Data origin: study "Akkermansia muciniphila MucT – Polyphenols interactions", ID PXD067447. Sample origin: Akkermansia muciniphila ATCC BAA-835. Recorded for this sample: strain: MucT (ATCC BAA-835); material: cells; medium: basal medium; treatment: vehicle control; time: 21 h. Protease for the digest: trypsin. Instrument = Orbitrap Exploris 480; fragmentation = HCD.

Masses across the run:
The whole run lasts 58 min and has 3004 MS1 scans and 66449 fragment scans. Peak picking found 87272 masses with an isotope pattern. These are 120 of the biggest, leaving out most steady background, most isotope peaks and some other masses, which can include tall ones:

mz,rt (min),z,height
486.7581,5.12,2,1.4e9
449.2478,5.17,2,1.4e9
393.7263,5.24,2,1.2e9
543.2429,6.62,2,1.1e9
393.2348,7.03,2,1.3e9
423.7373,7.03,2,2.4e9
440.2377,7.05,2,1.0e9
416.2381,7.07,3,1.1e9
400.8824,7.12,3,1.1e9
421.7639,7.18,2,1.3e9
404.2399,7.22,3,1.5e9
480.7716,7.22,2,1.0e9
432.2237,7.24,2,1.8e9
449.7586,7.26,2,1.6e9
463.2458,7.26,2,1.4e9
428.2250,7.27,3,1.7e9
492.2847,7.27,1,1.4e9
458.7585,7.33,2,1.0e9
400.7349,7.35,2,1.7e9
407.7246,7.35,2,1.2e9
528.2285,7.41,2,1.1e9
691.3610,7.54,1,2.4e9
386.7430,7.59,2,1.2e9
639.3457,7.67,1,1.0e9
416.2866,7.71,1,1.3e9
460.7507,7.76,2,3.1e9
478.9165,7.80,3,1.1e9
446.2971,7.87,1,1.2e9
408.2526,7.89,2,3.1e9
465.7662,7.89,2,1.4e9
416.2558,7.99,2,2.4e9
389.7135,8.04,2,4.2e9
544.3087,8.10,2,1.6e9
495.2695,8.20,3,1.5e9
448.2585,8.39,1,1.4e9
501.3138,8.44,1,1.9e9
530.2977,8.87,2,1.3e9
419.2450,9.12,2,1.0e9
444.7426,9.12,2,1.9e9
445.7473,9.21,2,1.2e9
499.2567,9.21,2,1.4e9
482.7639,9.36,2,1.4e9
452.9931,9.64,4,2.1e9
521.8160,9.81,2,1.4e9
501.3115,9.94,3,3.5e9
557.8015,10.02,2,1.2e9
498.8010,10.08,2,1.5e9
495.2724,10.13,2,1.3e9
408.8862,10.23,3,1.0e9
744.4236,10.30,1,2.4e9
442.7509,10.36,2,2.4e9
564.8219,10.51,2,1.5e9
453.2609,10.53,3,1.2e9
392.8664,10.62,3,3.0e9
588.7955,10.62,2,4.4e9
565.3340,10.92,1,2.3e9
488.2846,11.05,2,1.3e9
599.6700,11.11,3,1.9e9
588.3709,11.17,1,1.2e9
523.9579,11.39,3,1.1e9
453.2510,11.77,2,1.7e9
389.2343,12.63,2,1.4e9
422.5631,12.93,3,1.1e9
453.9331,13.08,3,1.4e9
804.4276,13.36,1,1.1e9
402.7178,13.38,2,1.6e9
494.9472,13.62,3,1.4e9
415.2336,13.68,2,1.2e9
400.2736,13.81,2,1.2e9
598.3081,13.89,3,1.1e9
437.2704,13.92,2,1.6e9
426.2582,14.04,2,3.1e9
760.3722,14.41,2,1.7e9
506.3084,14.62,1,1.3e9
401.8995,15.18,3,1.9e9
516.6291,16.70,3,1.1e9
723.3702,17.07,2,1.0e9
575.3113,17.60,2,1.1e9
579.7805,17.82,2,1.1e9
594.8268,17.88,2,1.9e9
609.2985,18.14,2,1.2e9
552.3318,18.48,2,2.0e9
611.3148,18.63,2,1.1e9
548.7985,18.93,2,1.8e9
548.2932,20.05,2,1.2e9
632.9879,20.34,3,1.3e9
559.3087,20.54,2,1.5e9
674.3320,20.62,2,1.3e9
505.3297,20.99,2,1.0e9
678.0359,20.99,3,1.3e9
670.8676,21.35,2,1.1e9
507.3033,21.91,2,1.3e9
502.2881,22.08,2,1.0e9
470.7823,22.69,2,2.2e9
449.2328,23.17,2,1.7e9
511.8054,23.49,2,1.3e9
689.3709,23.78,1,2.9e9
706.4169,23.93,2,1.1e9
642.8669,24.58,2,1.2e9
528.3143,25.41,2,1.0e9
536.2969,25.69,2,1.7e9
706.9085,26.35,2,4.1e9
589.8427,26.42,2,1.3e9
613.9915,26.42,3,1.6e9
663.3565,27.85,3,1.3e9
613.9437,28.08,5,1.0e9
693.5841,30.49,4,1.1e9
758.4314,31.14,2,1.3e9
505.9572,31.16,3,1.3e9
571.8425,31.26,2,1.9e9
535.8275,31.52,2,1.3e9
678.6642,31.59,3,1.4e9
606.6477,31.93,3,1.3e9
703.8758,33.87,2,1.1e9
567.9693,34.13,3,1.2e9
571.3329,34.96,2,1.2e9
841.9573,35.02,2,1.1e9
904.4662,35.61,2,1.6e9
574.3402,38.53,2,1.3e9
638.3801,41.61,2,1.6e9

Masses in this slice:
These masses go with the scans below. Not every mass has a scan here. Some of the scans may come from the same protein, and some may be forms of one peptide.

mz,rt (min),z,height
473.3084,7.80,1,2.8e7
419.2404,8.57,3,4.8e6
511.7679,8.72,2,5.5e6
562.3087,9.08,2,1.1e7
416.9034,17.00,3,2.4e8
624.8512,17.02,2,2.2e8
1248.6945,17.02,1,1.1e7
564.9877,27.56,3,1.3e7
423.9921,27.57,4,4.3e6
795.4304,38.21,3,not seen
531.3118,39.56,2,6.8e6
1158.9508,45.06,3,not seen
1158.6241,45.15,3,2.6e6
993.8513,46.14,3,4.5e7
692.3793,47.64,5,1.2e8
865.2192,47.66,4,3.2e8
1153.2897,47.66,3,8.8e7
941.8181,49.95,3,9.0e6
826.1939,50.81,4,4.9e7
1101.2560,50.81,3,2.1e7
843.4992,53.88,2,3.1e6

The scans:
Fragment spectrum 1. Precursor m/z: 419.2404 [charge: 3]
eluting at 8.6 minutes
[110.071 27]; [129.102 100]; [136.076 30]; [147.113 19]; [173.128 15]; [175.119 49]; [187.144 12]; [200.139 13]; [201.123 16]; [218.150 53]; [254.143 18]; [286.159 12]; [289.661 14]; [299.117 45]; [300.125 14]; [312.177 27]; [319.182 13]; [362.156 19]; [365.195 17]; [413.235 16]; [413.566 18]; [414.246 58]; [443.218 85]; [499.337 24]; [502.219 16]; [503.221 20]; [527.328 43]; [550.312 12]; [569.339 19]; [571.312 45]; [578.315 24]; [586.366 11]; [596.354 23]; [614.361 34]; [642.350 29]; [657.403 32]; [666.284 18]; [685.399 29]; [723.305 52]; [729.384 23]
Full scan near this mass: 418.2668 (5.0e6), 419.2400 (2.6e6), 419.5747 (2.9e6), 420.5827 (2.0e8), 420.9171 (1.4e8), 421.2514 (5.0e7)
Fragment assignments: y1 +R = 175.119, y2 +H = 312.177, y3 +M = 443.218, y4 +K = 571.312, y4 2+ = 286.159, y5 +A = 642.350, y6 +S = 729.384, y6 2+ = 365.195, b4 = 414.246, b5 +L = 527.328, b6 +S = 614.361, b7 +A = 685.399, b6-H2O = 596.354, a5 = 499.337, a6 = 586.366, a7 = 657.403, precursor-H2O 3+ = 413.235, precursor-NH3 3+ = 413.566, int. VT-CO = 173.128, int. AK = 200.139, int. VT = 201.123, imm(H) = 110.071
Interpretation: RVTGLSAKMHR (secure)

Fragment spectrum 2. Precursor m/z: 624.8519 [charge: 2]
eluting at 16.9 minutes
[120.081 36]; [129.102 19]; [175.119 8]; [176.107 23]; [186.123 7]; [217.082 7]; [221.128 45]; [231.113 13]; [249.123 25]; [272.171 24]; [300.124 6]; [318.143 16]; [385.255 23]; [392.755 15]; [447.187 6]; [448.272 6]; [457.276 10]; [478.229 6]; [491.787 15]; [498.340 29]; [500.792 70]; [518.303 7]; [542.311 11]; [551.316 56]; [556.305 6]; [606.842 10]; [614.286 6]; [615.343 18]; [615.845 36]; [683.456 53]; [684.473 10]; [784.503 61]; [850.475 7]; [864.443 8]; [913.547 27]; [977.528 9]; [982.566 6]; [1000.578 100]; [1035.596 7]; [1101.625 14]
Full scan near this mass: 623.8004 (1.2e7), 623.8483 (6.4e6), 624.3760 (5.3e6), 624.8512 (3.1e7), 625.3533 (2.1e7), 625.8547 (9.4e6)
Fragment assignments: y1 +R = 175.119, y2 +P = 272.171, y3 +L = 385.255, y4 +I = 498.340, y6 +GK = 683.456, y7 +T = 784.503, y7 2+ = 392.755, y8 +E = 913.547, y8 2+ = 457.276, y9 +S = 1000.578, y9 2+ = 500.792, y10 +T = 1101.625, y10 2+ = 551.316, b2 +FT = 249.123, b8 = 864.443, b9 +L = 977.528, y8-H2O 2+ = 448.272, y9-H2O = 982.566, y9-H2O 2+ = 491.787, y10-H2O 2+ = 542.311, b2-H2O = 231.113, b3-H2O = 318.143, b4-H2O = 447.187, a2 = 221.128, precursor-H2O 2+ = 615.845, int. GK = 186.123, int. SE = 217.082, imm(F) = 120.081
Interpretation: FTSETGKILPR (secure)

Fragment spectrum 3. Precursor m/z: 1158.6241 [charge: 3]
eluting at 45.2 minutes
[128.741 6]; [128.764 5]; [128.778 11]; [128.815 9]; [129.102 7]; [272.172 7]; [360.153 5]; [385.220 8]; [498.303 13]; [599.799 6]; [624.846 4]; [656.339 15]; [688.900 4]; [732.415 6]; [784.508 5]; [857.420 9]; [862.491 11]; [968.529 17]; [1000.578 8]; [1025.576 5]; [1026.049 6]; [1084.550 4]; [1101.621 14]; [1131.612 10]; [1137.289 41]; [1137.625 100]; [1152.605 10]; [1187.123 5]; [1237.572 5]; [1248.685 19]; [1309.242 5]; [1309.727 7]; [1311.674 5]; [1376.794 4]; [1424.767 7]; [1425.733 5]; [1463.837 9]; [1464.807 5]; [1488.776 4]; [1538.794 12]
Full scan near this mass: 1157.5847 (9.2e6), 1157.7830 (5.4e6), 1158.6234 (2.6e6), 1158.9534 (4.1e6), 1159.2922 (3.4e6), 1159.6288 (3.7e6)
Relative to scan 2, the neutral mass is about 2225.16 Da heavier. Recurring here: that scan's y2, y7, y9 and y10.
Fragment assignments: y2 +PR = 272.172, y7 = 784.508, y9 +SE = 1000.578, y10 +T = 1101.621, y11 +F = 1248.685, y11 2+ = 624.846, y12 +K = 1376.794, y12 2+ = 688.900, y13 +S = 1463.837, y13 2+ = 732.415, y15 2+ +FL = 862.491, y17 2+ +PD = 968.529, y23 2+ = 1309.242, b3 +RLD = 385.220, b4 +I = 498.303, b7 +PM(ox)D = 857.420, b9 +QV = 1084.550, b10 2+ +N = 599.799, b11 +L = 1311.674, b11 2+ = 656.339, b12 +L = 1424.767, b13 +N = 1538.794, b20 2+ = 1187.123, b26 2+ = 1488.776, precursor-CH4SO 3+ = 1137.289, precursor-H2O 3+ = 1152.605, int. PDF = 360.153, precursor-CH4SO 3+ isotope = 1137.625
Interpretation: RLDIPM(ox)DQVNLLNPDFLSKFTSETGKILPR (secure)

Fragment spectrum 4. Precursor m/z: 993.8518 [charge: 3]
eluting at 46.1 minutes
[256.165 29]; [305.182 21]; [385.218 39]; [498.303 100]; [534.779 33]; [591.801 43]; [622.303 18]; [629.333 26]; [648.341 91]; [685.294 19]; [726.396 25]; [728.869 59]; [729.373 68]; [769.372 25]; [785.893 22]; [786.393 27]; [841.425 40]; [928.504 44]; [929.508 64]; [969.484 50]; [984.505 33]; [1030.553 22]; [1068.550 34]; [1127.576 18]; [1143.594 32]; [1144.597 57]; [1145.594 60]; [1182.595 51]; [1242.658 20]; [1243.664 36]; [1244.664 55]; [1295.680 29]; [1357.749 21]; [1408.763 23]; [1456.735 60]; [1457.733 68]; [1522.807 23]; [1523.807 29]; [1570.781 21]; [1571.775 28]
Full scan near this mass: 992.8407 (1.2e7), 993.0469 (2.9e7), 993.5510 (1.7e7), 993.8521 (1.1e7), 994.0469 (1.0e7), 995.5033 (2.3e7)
Fragment assignments: y3 +TGK = 305.182, y6 +TSE = 622.303, y7 +F = 769.372, y9 +SK = 984.505, y11 +FL = 1244.664, y13 +PD = 1456.735, y13 2+ = 728.869, y14 +N = 1570.781, y14 2+ = 785.893, b3 +RLD = 385.218, b4 +I = 498.303, b6 +PM = 726.396, b7 +D = 841.425, b8 +Q = 969.484, b9 +V = 1068.550, b9 2+ = 534.779, b10 +N = 1182.595, b10 2+ = 591.801, b11 +L = 1295.680, b11 2+ = 648.341, b12 +L = 1408.763, b13 +N = 1522.807, int. PMDQVN = 685.294, y13 2+ isotope = 729.373, y14 2+ isotope = 786.393, y13 isotope = 1457.733, b13 isotope = 1523.807, y14 isotope = 1571.775
Interpretation: RLDIPMDQVNLLNPDFLSKFTSETGK isolated at M+1 (probable)

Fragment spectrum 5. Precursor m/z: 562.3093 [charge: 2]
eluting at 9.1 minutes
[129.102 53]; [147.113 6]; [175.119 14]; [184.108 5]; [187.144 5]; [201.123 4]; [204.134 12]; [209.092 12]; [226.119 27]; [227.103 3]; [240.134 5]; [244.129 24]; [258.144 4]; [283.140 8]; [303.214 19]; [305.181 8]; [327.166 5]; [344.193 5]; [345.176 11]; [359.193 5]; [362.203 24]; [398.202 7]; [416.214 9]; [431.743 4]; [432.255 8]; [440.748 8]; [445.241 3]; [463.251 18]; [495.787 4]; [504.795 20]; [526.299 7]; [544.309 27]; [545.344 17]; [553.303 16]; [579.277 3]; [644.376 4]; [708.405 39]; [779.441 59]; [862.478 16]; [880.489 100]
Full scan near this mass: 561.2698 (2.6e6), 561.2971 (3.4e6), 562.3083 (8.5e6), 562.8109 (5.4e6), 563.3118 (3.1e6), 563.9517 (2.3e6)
Fragment assignments: y1 +R = 175.119, y2 +K = 303.214, y3 +E = 432.255, y4 +L = 545.344, y5 +Y = 708.405, y6 +A = 779.441, y7 +T = 880.489, y7 2+ = 440.748, y8 2+ +K = 504.795, b2 +DK = 244.129, b3 +T = 345.176, b4 +A = 416.214, b5 +Y = 579.277, y7-H2O = 862.478, y7-H2O 2+ = 431.743, y8-H2O 2+ = 495.787, b2-H2O = 226.119, b2-NH3 = 227.103, b3-H2O = 327.166, b4-H2O = 398.202, precursor-H2O 2+ = 553.303, int. EK-H2O = 240.134, int. EK = 258.144
Interpretation: DKTAYLEKR (secure)

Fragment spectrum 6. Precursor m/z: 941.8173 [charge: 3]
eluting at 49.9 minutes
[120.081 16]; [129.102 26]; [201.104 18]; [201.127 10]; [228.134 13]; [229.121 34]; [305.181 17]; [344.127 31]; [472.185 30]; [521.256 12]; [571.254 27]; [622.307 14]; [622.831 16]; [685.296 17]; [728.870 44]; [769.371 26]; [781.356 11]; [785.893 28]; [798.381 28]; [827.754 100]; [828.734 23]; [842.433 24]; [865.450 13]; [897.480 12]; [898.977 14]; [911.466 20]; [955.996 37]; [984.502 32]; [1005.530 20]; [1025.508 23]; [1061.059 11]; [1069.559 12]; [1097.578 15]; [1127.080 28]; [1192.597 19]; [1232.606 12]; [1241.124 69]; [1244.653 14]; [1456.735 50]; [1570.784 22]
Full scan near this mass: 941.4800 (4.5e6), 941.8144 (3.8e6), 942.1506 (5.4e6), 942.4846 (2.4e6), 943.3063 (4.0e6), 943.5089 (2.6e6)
Fragment assignments: y3 +TGK = 305.181, y5 +SE = 521.256, y6 +T = 622.307, y7 +F = 769.371, y8 +K = 897.480, y9 +S = 984.502, y10 +L = 1097.578, y11 +F = 1244.653, y11 2+ = 622.831, y13 +PD = 1456.735, y13 2+ = 728.870, y14 +N = 1570.784, y14 2+ = 785.893, y15 2+ +L = 842.433, y16 2+ +L = 898.977, y17 2+ +N = 955.996, y18 2+ +V = 1005.530, y19 2+ +Q = 1069.559, y20 2+ +D = 1127.080, y21 2+ +M = 1192.597, y22 2+ +P = 1241.124, y22 3+ = 827.754, y23 3+ +I = 865.450, b2 +LD = 229.121, y1-H2O = 129.102, y19-NH3 2+ = 1061.059, y22-NH3 2+ = 1232.606, a2 = 201.127, int. QV = 228.134, int. PMD = 344.127, int. PMDQ = 472.185, int. PMDQV = 571.254, int. PMDQVN = 685.296, imm(F) = 120.081
Interpretation: LDIPMDQVNLLNPDFLSKFTSETGK isolated at M+1 (probable)

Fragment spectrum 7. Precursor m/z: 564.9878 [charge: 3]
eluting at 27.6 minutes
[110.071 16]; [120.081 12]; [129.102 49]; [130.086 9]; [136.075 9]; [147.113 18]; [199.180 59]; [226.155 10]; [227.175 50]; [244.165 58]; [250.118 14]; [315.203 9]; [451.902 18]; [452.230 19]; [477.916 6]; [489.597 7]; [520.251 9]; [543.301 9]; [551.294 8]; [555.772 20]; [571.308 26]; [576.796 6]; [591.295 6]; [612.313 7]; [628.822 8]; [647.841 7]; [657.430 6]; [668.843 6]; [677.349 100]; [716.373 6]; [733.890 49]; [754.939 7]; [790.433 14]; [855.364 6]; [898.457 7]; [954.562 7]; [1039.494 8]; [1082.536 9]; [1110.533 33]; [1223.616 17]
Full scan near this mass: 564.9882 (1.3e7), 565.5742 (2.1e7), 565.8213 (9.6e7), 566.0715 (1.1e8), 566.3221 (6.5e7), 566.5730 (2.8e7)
Fragment assignments: y1 +K = 147.113, y2 +P = 244.165, y3 +A = 315.203, y10 2+ = 571.308, y11 2+ +D = 628.822, y12 2+ +P = 677.349, y12 3+ = 451.902, y13 2+ +L = 733.890, y13 3+ = 489.597, y14 2+ +L = 790.433, b2 +LL = 227.175, y1-H2O = 129.102, y1-NH3 = 130.086, y2-H2O = 226.155, a2 = 199.180, imm(H) = 110.071, imm(F) = 120.081
Interpretation: LLLPDHFRSDLAAPK (secure)

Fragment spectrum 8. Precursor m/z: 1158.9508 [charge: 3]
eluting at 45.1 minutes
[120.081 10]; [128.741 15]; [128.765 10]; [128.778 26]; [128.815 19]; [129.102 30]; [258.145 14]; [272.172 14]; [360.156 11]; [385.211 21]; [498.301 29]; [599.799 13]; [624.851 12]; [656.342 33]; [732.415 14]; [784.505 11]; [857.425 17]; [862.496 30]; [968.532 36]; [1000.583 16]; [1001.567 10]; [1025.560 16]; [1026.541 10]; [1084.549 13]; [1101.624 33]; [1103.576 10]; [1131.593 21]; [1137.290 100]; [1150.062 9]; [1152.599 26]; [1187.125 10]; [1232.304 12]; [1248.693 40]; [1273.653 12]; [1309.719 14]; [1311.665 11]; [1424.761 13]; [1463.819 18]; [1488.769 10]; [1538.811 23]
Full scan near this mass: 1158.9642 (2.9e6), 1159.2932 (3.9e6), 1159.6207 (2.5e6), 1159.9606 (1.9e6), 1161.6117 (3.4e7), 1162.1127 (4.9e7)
Compared with scan 2, the neutral mass is about 2226.14 Da heavier. Recurring here: that scan's y2, y7, y9 and y10.
Fragment assignments: y2 +PR = 272.172, y7 = 784.505, y9 +SE = 1000.583, y10 +T = 1101.624, y11 +F = 1248.693, y11 2+ = 624.851, y13 +SK = 1463.819, y13 2+ = 732.415, y15 2+ +FL = 862.496, y17 2+ +PD = 968.532, y18 2+ +N = 1025.560, y23 2+ = 1309.719, b4 = 498.301, b7 +PM(ox)D = 857.425, b9 +QV = 1084.549, y21-H2O 2+ = 1187.125, int. PDF = 360.156, imm(F) = 120.081
Interpretation: RLDIPM(ox)DQVDLLNPDFLSKFTSETGKILPR (probable)

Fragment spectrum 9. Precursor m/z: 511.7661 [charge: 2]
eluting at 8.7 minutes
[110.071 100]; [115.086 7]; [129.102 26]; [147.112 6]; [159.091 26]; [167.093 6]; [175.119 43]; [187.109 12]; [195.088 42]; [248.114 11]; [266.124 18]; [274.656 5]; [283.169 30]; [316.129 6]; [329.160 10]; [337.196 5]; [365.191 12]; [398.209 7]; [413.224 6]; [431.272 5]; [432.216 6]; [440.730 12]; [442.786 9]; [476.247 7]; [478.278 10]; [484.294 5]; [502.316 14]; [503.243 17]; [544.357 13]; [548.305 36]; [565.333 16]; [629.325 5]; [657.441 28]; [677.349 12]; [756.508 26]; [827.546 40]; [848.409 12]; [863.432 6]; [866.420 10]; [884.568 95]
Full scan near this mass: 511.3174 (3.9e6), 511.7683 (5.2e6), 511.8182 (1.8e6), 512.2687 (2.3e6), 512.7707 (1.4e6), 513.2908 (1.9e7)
Fragment assignments: y1 +R = 175.119, y4 +PHR = 565.333, y4 2+ = 283.169, y6 2+ +WE = 440.730, y7 2+ +A = 476.247, b3 +AAW = 329.160, b7 = 848.409, y4-NH3 = 548.305, y4-NH3 2+ = 274.656, y5-NH3 = 677.349, y6-NH3 = 863.432, y6-NH3 2+ = 432.216, a2 = 115.086, int. WE = 316.129, imm(H) = 110.071, imm(W) = 159.091
Interpretation: AAWEPHRR (secure)
Probably co-isolated: HGAVLLQKR [z=2] - b2 = 195.088, b3 = 266.124, b4 = 365.191, y3 = 431.272, b5 = 478.278, y4 = 544.357, y5 = 657.441, y6 = 756.508, y7 = 827.546, y8 = 884.568

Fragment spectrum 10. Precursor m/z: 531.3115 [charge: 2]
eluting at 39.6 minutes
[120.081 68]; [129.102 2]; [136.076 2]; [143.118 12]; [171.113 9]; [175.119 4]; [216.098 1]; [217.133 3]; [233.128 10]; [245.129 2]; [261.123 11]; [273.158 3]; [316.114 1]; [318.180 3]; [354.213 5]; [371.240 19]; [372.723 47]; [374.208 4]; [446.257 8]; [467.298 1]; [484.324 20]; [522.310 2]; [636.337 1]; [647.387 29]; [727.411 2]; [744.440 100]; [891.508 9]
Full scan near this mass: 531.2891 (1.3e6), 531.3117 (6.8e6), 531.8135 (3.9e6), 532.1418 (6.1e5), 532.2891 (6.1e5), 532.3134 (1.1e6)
Fragment assignments: y1 +R = 175.119, y3 +PV = 371.240, y4 +L = 484.324, y5 +Y = 647.387, y6 +P = 744.440, y6 2+ = 372.723, y7 +F = 891.508, y7 2+ = 446.257, b2 +GL = 171.113, b3 +F = 318.180, y3-NH3 = 354.213, y4-NH3 = 467.298, y6-NH3 = 727.411, a2 = 143.118, precursor-H2O 2+ = 522.310, int. FP-CO = 217.133, int. PY-CO = 233.128, int. FP = 245.129, int. PY = 261.123, int. PYL = 374.208, imm(F) = 120.081, imm(Y) = 136.076
Interpretation: GLFPYLPVR (secure)

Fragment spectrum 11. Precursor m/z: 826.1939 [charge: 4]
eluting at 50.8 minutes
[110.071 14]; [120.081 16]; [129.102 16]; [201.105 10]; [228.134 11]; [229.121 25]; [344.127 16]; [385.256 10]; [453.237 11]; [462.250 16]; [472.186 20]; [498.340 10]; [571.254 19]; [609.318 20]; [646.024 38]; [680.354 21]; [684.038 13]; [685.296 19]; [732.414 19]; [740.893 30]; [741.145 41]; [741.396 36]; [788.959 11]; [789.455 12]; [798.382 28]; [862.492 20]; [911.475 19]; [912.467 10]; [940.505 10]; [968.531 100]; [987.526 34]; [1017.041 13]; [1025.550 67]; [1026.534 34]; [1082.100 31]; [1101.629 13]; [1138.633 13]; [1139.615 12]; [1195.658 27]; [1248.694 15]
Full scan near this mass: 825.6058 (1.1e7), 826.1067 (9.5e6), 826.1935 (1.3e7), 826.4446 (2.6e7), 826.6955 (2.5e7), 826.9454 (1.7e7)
Compared with scan 2, this peptide measures about 2053.06 Da heavier. The peaks in common include that scan's y3, y4 and y10.
Fragment assignments: y3 +LPR = 385.256, y4 +I = 498.340, y10 = 1101.629, y11 +F = 1248.694, y13 2+ +SK = 732.414, y14 2+ +L = 788.959, y15 2+ +F = 862.492, y17 2+ +PD = 968.531, y17 3+ = 646.024, y18 2+ +N = 1025.550, y18 3+ = 684.038, y19 2+ +L = 1082.100, y20 2+ +L = 1138.633, y21 2+ +N = 1195.658, y26 3+ = 987.526, y26 4+ = 740.893, b2 +LD = 229.121, y18-NH3 2+ = 1017.041, int. QV = 228.134, int. PMD = 344.127, int. PMDQ = 472.186, int. PMDQV = 571.254, int. PMDQVN = 685.296, imm(F) = 120.081, y26 4+ isotope = 741.145, y26 4+ 2nd isotope = 741.396, y14 2+ isotope = 789.455
Interpretation: LDIPMDQVNLLNPDFLSKFTSETGKILPR (secure)

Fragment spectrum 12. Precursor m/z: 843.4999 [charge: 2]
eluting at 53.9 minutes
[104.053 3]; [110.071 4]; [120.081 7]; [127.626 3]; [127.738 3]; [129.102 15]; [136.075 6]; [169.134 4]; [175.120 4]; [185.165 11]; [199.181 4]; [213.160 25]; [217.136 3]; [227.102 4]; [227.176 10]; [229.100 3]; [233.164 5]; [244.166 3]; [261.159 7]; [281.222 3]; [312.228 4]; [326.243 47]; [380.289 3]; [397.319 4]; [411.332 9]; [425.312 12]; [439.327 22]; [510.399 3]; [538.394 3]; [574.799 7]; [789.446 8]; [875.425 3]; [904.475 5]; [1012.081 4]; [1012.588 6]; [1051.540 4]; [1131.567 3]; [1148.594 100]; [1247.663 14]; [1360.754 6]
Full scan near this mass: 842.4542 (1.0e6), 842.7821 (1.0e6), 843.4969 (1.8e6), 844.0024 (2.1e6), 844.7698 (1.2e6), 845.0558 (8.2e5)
Fragment assignments: y1 +R = 175.120, y7 = 789.446, y8 +D = 904.475, y9 +F = 1051.540, y10 +P = 1148.594, y10 2+ = 574.799, y11 +V = 1247.663, y12 +L = 1360.754, b2 +LV = 213.160, b3 +L = 326.243, b4 +L = 439.327, b5 +V = 538.394, y10-NH3 = 1131.567, a2 = 185.165, a4 = 411.332, a5 = 510.399, int. LL-CO = 199.181, int. LL = 227.176, int. VLLV = 425.312, imm(F) = 120.081
Interpretation: LVLLVPFDSLLETAR (secure)

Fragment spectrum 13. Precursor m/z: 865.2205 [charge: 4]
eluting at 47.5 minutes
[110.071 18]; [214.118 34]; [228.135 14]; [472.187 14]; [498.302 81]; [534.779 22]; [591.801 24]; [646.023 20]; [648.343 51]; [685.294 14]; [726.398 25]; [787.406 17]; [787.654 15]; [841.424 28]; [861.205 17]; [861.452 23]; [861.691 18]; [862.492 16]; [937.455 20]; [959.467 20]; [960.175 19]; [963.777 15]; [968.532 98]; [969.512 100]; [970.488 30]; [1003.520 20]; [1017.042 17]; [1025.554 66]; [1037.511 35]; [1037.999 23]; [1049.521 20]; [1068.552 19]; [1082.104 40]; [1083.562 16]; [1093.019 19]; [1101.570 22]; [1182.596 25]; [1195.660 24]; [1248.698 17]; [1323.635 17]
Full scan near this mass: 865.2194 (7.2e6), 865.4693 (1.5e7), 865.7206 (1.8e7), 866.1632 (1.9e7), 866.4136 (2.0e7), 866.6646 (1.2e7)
Compared with scan 3, this peptide measures about 16.00 Da lighter. Shared peaks include that scan's b4, y11, y15 2+ and y17 2+. Moved by the same mass, divided by the ion's charge: that scan's b7 to 841.424, b9 to 1068.552, b10 2+ to 591.801, b11 2+ to 648.343.
Fragment assignments: y11 = 1248.698, y15 2+ = 862.492, y17 2+ +PD = 968.532, y17 3+ = 646.023, y18 2+ +N = 1025.554, y19 2+ +L = 1082.104, y21 2+ +NL = 1195.660, b4 = 498.302, b6 +PM = 726.398, b7 +D = 841.424, b9 +QV = 1068.552, b9 2+ = 534.779, b10 +N = 1182.596, b10 2+ = 591.801, b11 2+ +L = 648.343, y18-NH3 2+ = 1017.042, int. VN = 214.118, int. QV = 228.135, int. PMDQ = 472.187, int. PMDQVN = 685.294
Interpretation: RLDIPMDQVNLLNPDFLSKFTSETGKILPR (probable)

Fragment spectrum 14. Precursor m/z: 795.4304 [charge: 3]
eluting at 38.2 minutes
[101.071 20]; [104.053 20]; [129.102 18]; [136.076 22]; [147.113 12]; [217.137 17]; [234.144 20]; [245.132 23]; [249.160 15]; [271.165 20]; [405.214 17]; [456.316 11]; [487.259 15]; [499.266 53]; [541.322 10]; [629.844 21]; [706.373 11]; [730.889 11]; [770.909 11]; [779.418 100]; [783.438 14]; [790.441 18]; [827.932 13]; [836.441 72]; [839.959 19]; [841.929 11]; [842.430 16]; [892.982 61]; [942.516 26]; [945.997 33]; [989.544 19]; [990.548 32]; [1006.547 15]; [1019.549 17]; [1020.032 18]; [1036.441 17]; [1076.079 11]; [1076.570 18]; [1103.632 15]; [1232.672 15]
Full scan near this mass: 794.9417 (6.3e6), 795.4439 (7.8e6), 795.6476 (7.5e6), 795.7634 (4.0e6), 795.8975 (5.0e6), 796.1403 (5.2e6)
Fragment assignments: y1 +K = 147.113, y2 +S = 234.144, y6 = 706.373, b4 = 541.322, b4 2+ = 271.165, b8 2+ = 499.266, b14 2+ = 839.959, b16 2+ +PD = 945.997, b18 2+ +FL = 1076.079, y1-H2O = 129.102, imm(Q) = 101.071, imm(M) = 104.053
Interpretation: RRLDIPMDQVNLLNPDFLSK (probable)

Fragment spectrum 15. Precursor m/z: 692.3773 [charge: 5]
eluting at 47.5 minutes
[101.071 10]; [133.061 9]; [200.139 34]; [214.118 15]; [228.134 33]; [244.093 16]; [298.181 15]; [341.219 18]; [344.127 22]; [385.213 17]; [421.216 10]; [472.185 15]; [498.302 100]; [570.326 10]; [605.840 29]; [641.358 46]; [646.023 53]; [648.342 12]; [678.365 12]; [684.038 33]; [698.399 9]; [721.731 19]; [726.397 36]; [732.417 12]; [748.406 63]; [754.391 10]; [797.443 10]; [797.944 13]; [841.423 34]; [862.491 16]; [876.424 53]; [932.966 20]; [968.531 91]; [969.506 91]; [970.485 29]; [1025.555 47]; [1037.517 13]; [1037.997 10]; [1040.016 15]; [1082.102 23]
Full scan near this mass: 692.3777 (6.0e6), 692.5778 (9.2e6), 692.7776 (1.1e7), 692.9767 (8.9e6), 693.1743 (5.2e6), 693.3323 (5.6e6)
The same neutral mass as scan 13, in a different charge state and at about the same time. The peaks in common include scan 13's b6, b7, b11 2+, y15 2+, y17 2+, y17 3+, y18 2+ and y19 2+.
Fragment assignments: y13 2+ = 732.417, y15 2+ +FL = 862.491, y17 2+ +PD = 968.531, y17 3+ = 646.023, y18 2+ +N = 1025.555, y18 3+ = 684.038, y19 2+ +L = 1082.102, y19 3+ = 721.731, y21 3+ +NL = 797.443, b4 = 498.302, b5 2+ +P = 298.181, b6 +M = 726.397, b7 +D = 841.423, b7 2+ = 421.216, b11 2+ = 648.342, b16-NH3 2+ = 932.966, a6 = 698.399, int. QV-CO = 200.139, int. VN = 214.118, int. QV = 228.134, int. DQ = 244.093, int. NLL = 341.219, int. PMD = 344.127, int. PMDQ = 472.185, imm(Q) = 101.071
Interpretation: RLDIPMDQVNLLNPDFLSKFTSETGKILPR (probable)

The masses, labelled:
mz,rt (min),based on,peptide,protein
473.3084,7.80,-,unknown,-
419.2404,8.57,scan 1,RVTGLSAKMHR,Small ribosomal subunit protein bS18 (B2ULP5)
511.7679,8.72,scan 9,AAWEPHRR,Hydrolase of the alpha/beta superfamily (B2UNV0)
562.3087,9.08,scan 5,DKTAYLEKR,Hydrolase of the alpha/beta superfamily (B2UNV0)
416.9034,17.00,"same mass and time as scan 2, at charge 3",FTSETGKILPR,Small ribosomal subunit protein bS18 (B2ULP5)
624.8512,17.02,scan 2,FTSETGKILPR,Small ribosomal subunit protein bS18 (B2ULP5)
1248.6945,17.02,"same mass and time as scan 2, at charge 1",FTSETGKILPR,Small ribosomal subunit protein bS18 (B2ULP5)
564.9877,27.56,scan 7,LLLPDHFRSDLAAPK,Hydrolase of the alpha/beta superfamily (B2UNV0)
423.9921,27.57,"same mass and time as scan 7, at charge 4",LLLPDHFRSDLAAPK,Hydrolase of the alpha/beta superfamily (B2UNV0)
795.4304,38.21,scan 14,RRLDIPMDQVNLLNPDFLSK,Small ribosomal subunit protein bS18 (B2ULP5)
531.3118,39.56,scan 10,GLFPYLPVR,Hydrolase of the alpha/beta superfamily (B2UNV0)
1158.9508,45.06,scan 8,RLDIPM(ox)DQVDLLNPDFLSKFTSETGKILPR,Small ribosomal subunit protein bS18 (B2ULP5) (or a close relative)
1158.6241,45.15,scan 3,RLDIPM(ox)DQVNLLNPDFLSKFTSETGKILPR,Small ribosomal subunit protein bS18 (B2ULP5)
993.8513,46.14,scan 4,RLDIPMDQVNLLNPDFLSKFTSETGK isolated at M+1,Small ribosomal subunit protein bS18 (B2ULP5)
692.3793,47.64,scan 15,RLDIPMDQVNLLNPDFLSKFTSETGKILPR,Small ribosomal subunit protein bS18 (B2ULP5)
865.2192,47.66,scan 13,RLDIPMDQVNLLNPDFLSKFTSETGKILPR,Small ribosomal subunit protein bS18 (B2ULP5)
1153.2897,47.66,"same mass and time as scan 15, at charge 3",RLDIPMDQVNLLNPDFLSKFTSETGKILPR,Small ribosomal subunit protein bS18 (B2ULP5)
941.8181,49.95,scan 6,LDIPMDQVNLLNPDFLSKFTSETGK isolated at M+1,-
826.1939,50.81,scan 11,LDIPMDQVNLLNPDFLSKFTSETGKILPR,Small ribosomal subunit protein bS18 (B2ULP5)
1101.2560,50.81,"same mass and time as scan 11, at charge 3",LDIPMDQVNLLNPDFLSKFTSETGKILPR,Small ribosomal subunit protein bS18 (B2ULP5)
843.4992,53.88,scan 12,LVLLVPFDSLLETAR,Hydrolase of the alpha/beta superfamily (B2UNV0)

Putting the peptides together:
- Scans 1, 2, 3, 4, 8, 11, 13, 14 and 15: 7 peptides of Small ribosomal subunit protein bS18 (Amuc_0094, B2ULP5). These scans cover residues 24-65 of its 81 residues. 1 of the peptides could also come from a close relative.
- Scans 5, 7, 9, 10 and 12: 5 peptides of Hydrolase of the alpha/beta superfamily (Amuc_0482, B2UNV0). These scans cover residues 45-61 and 173-211 of its 272 residues.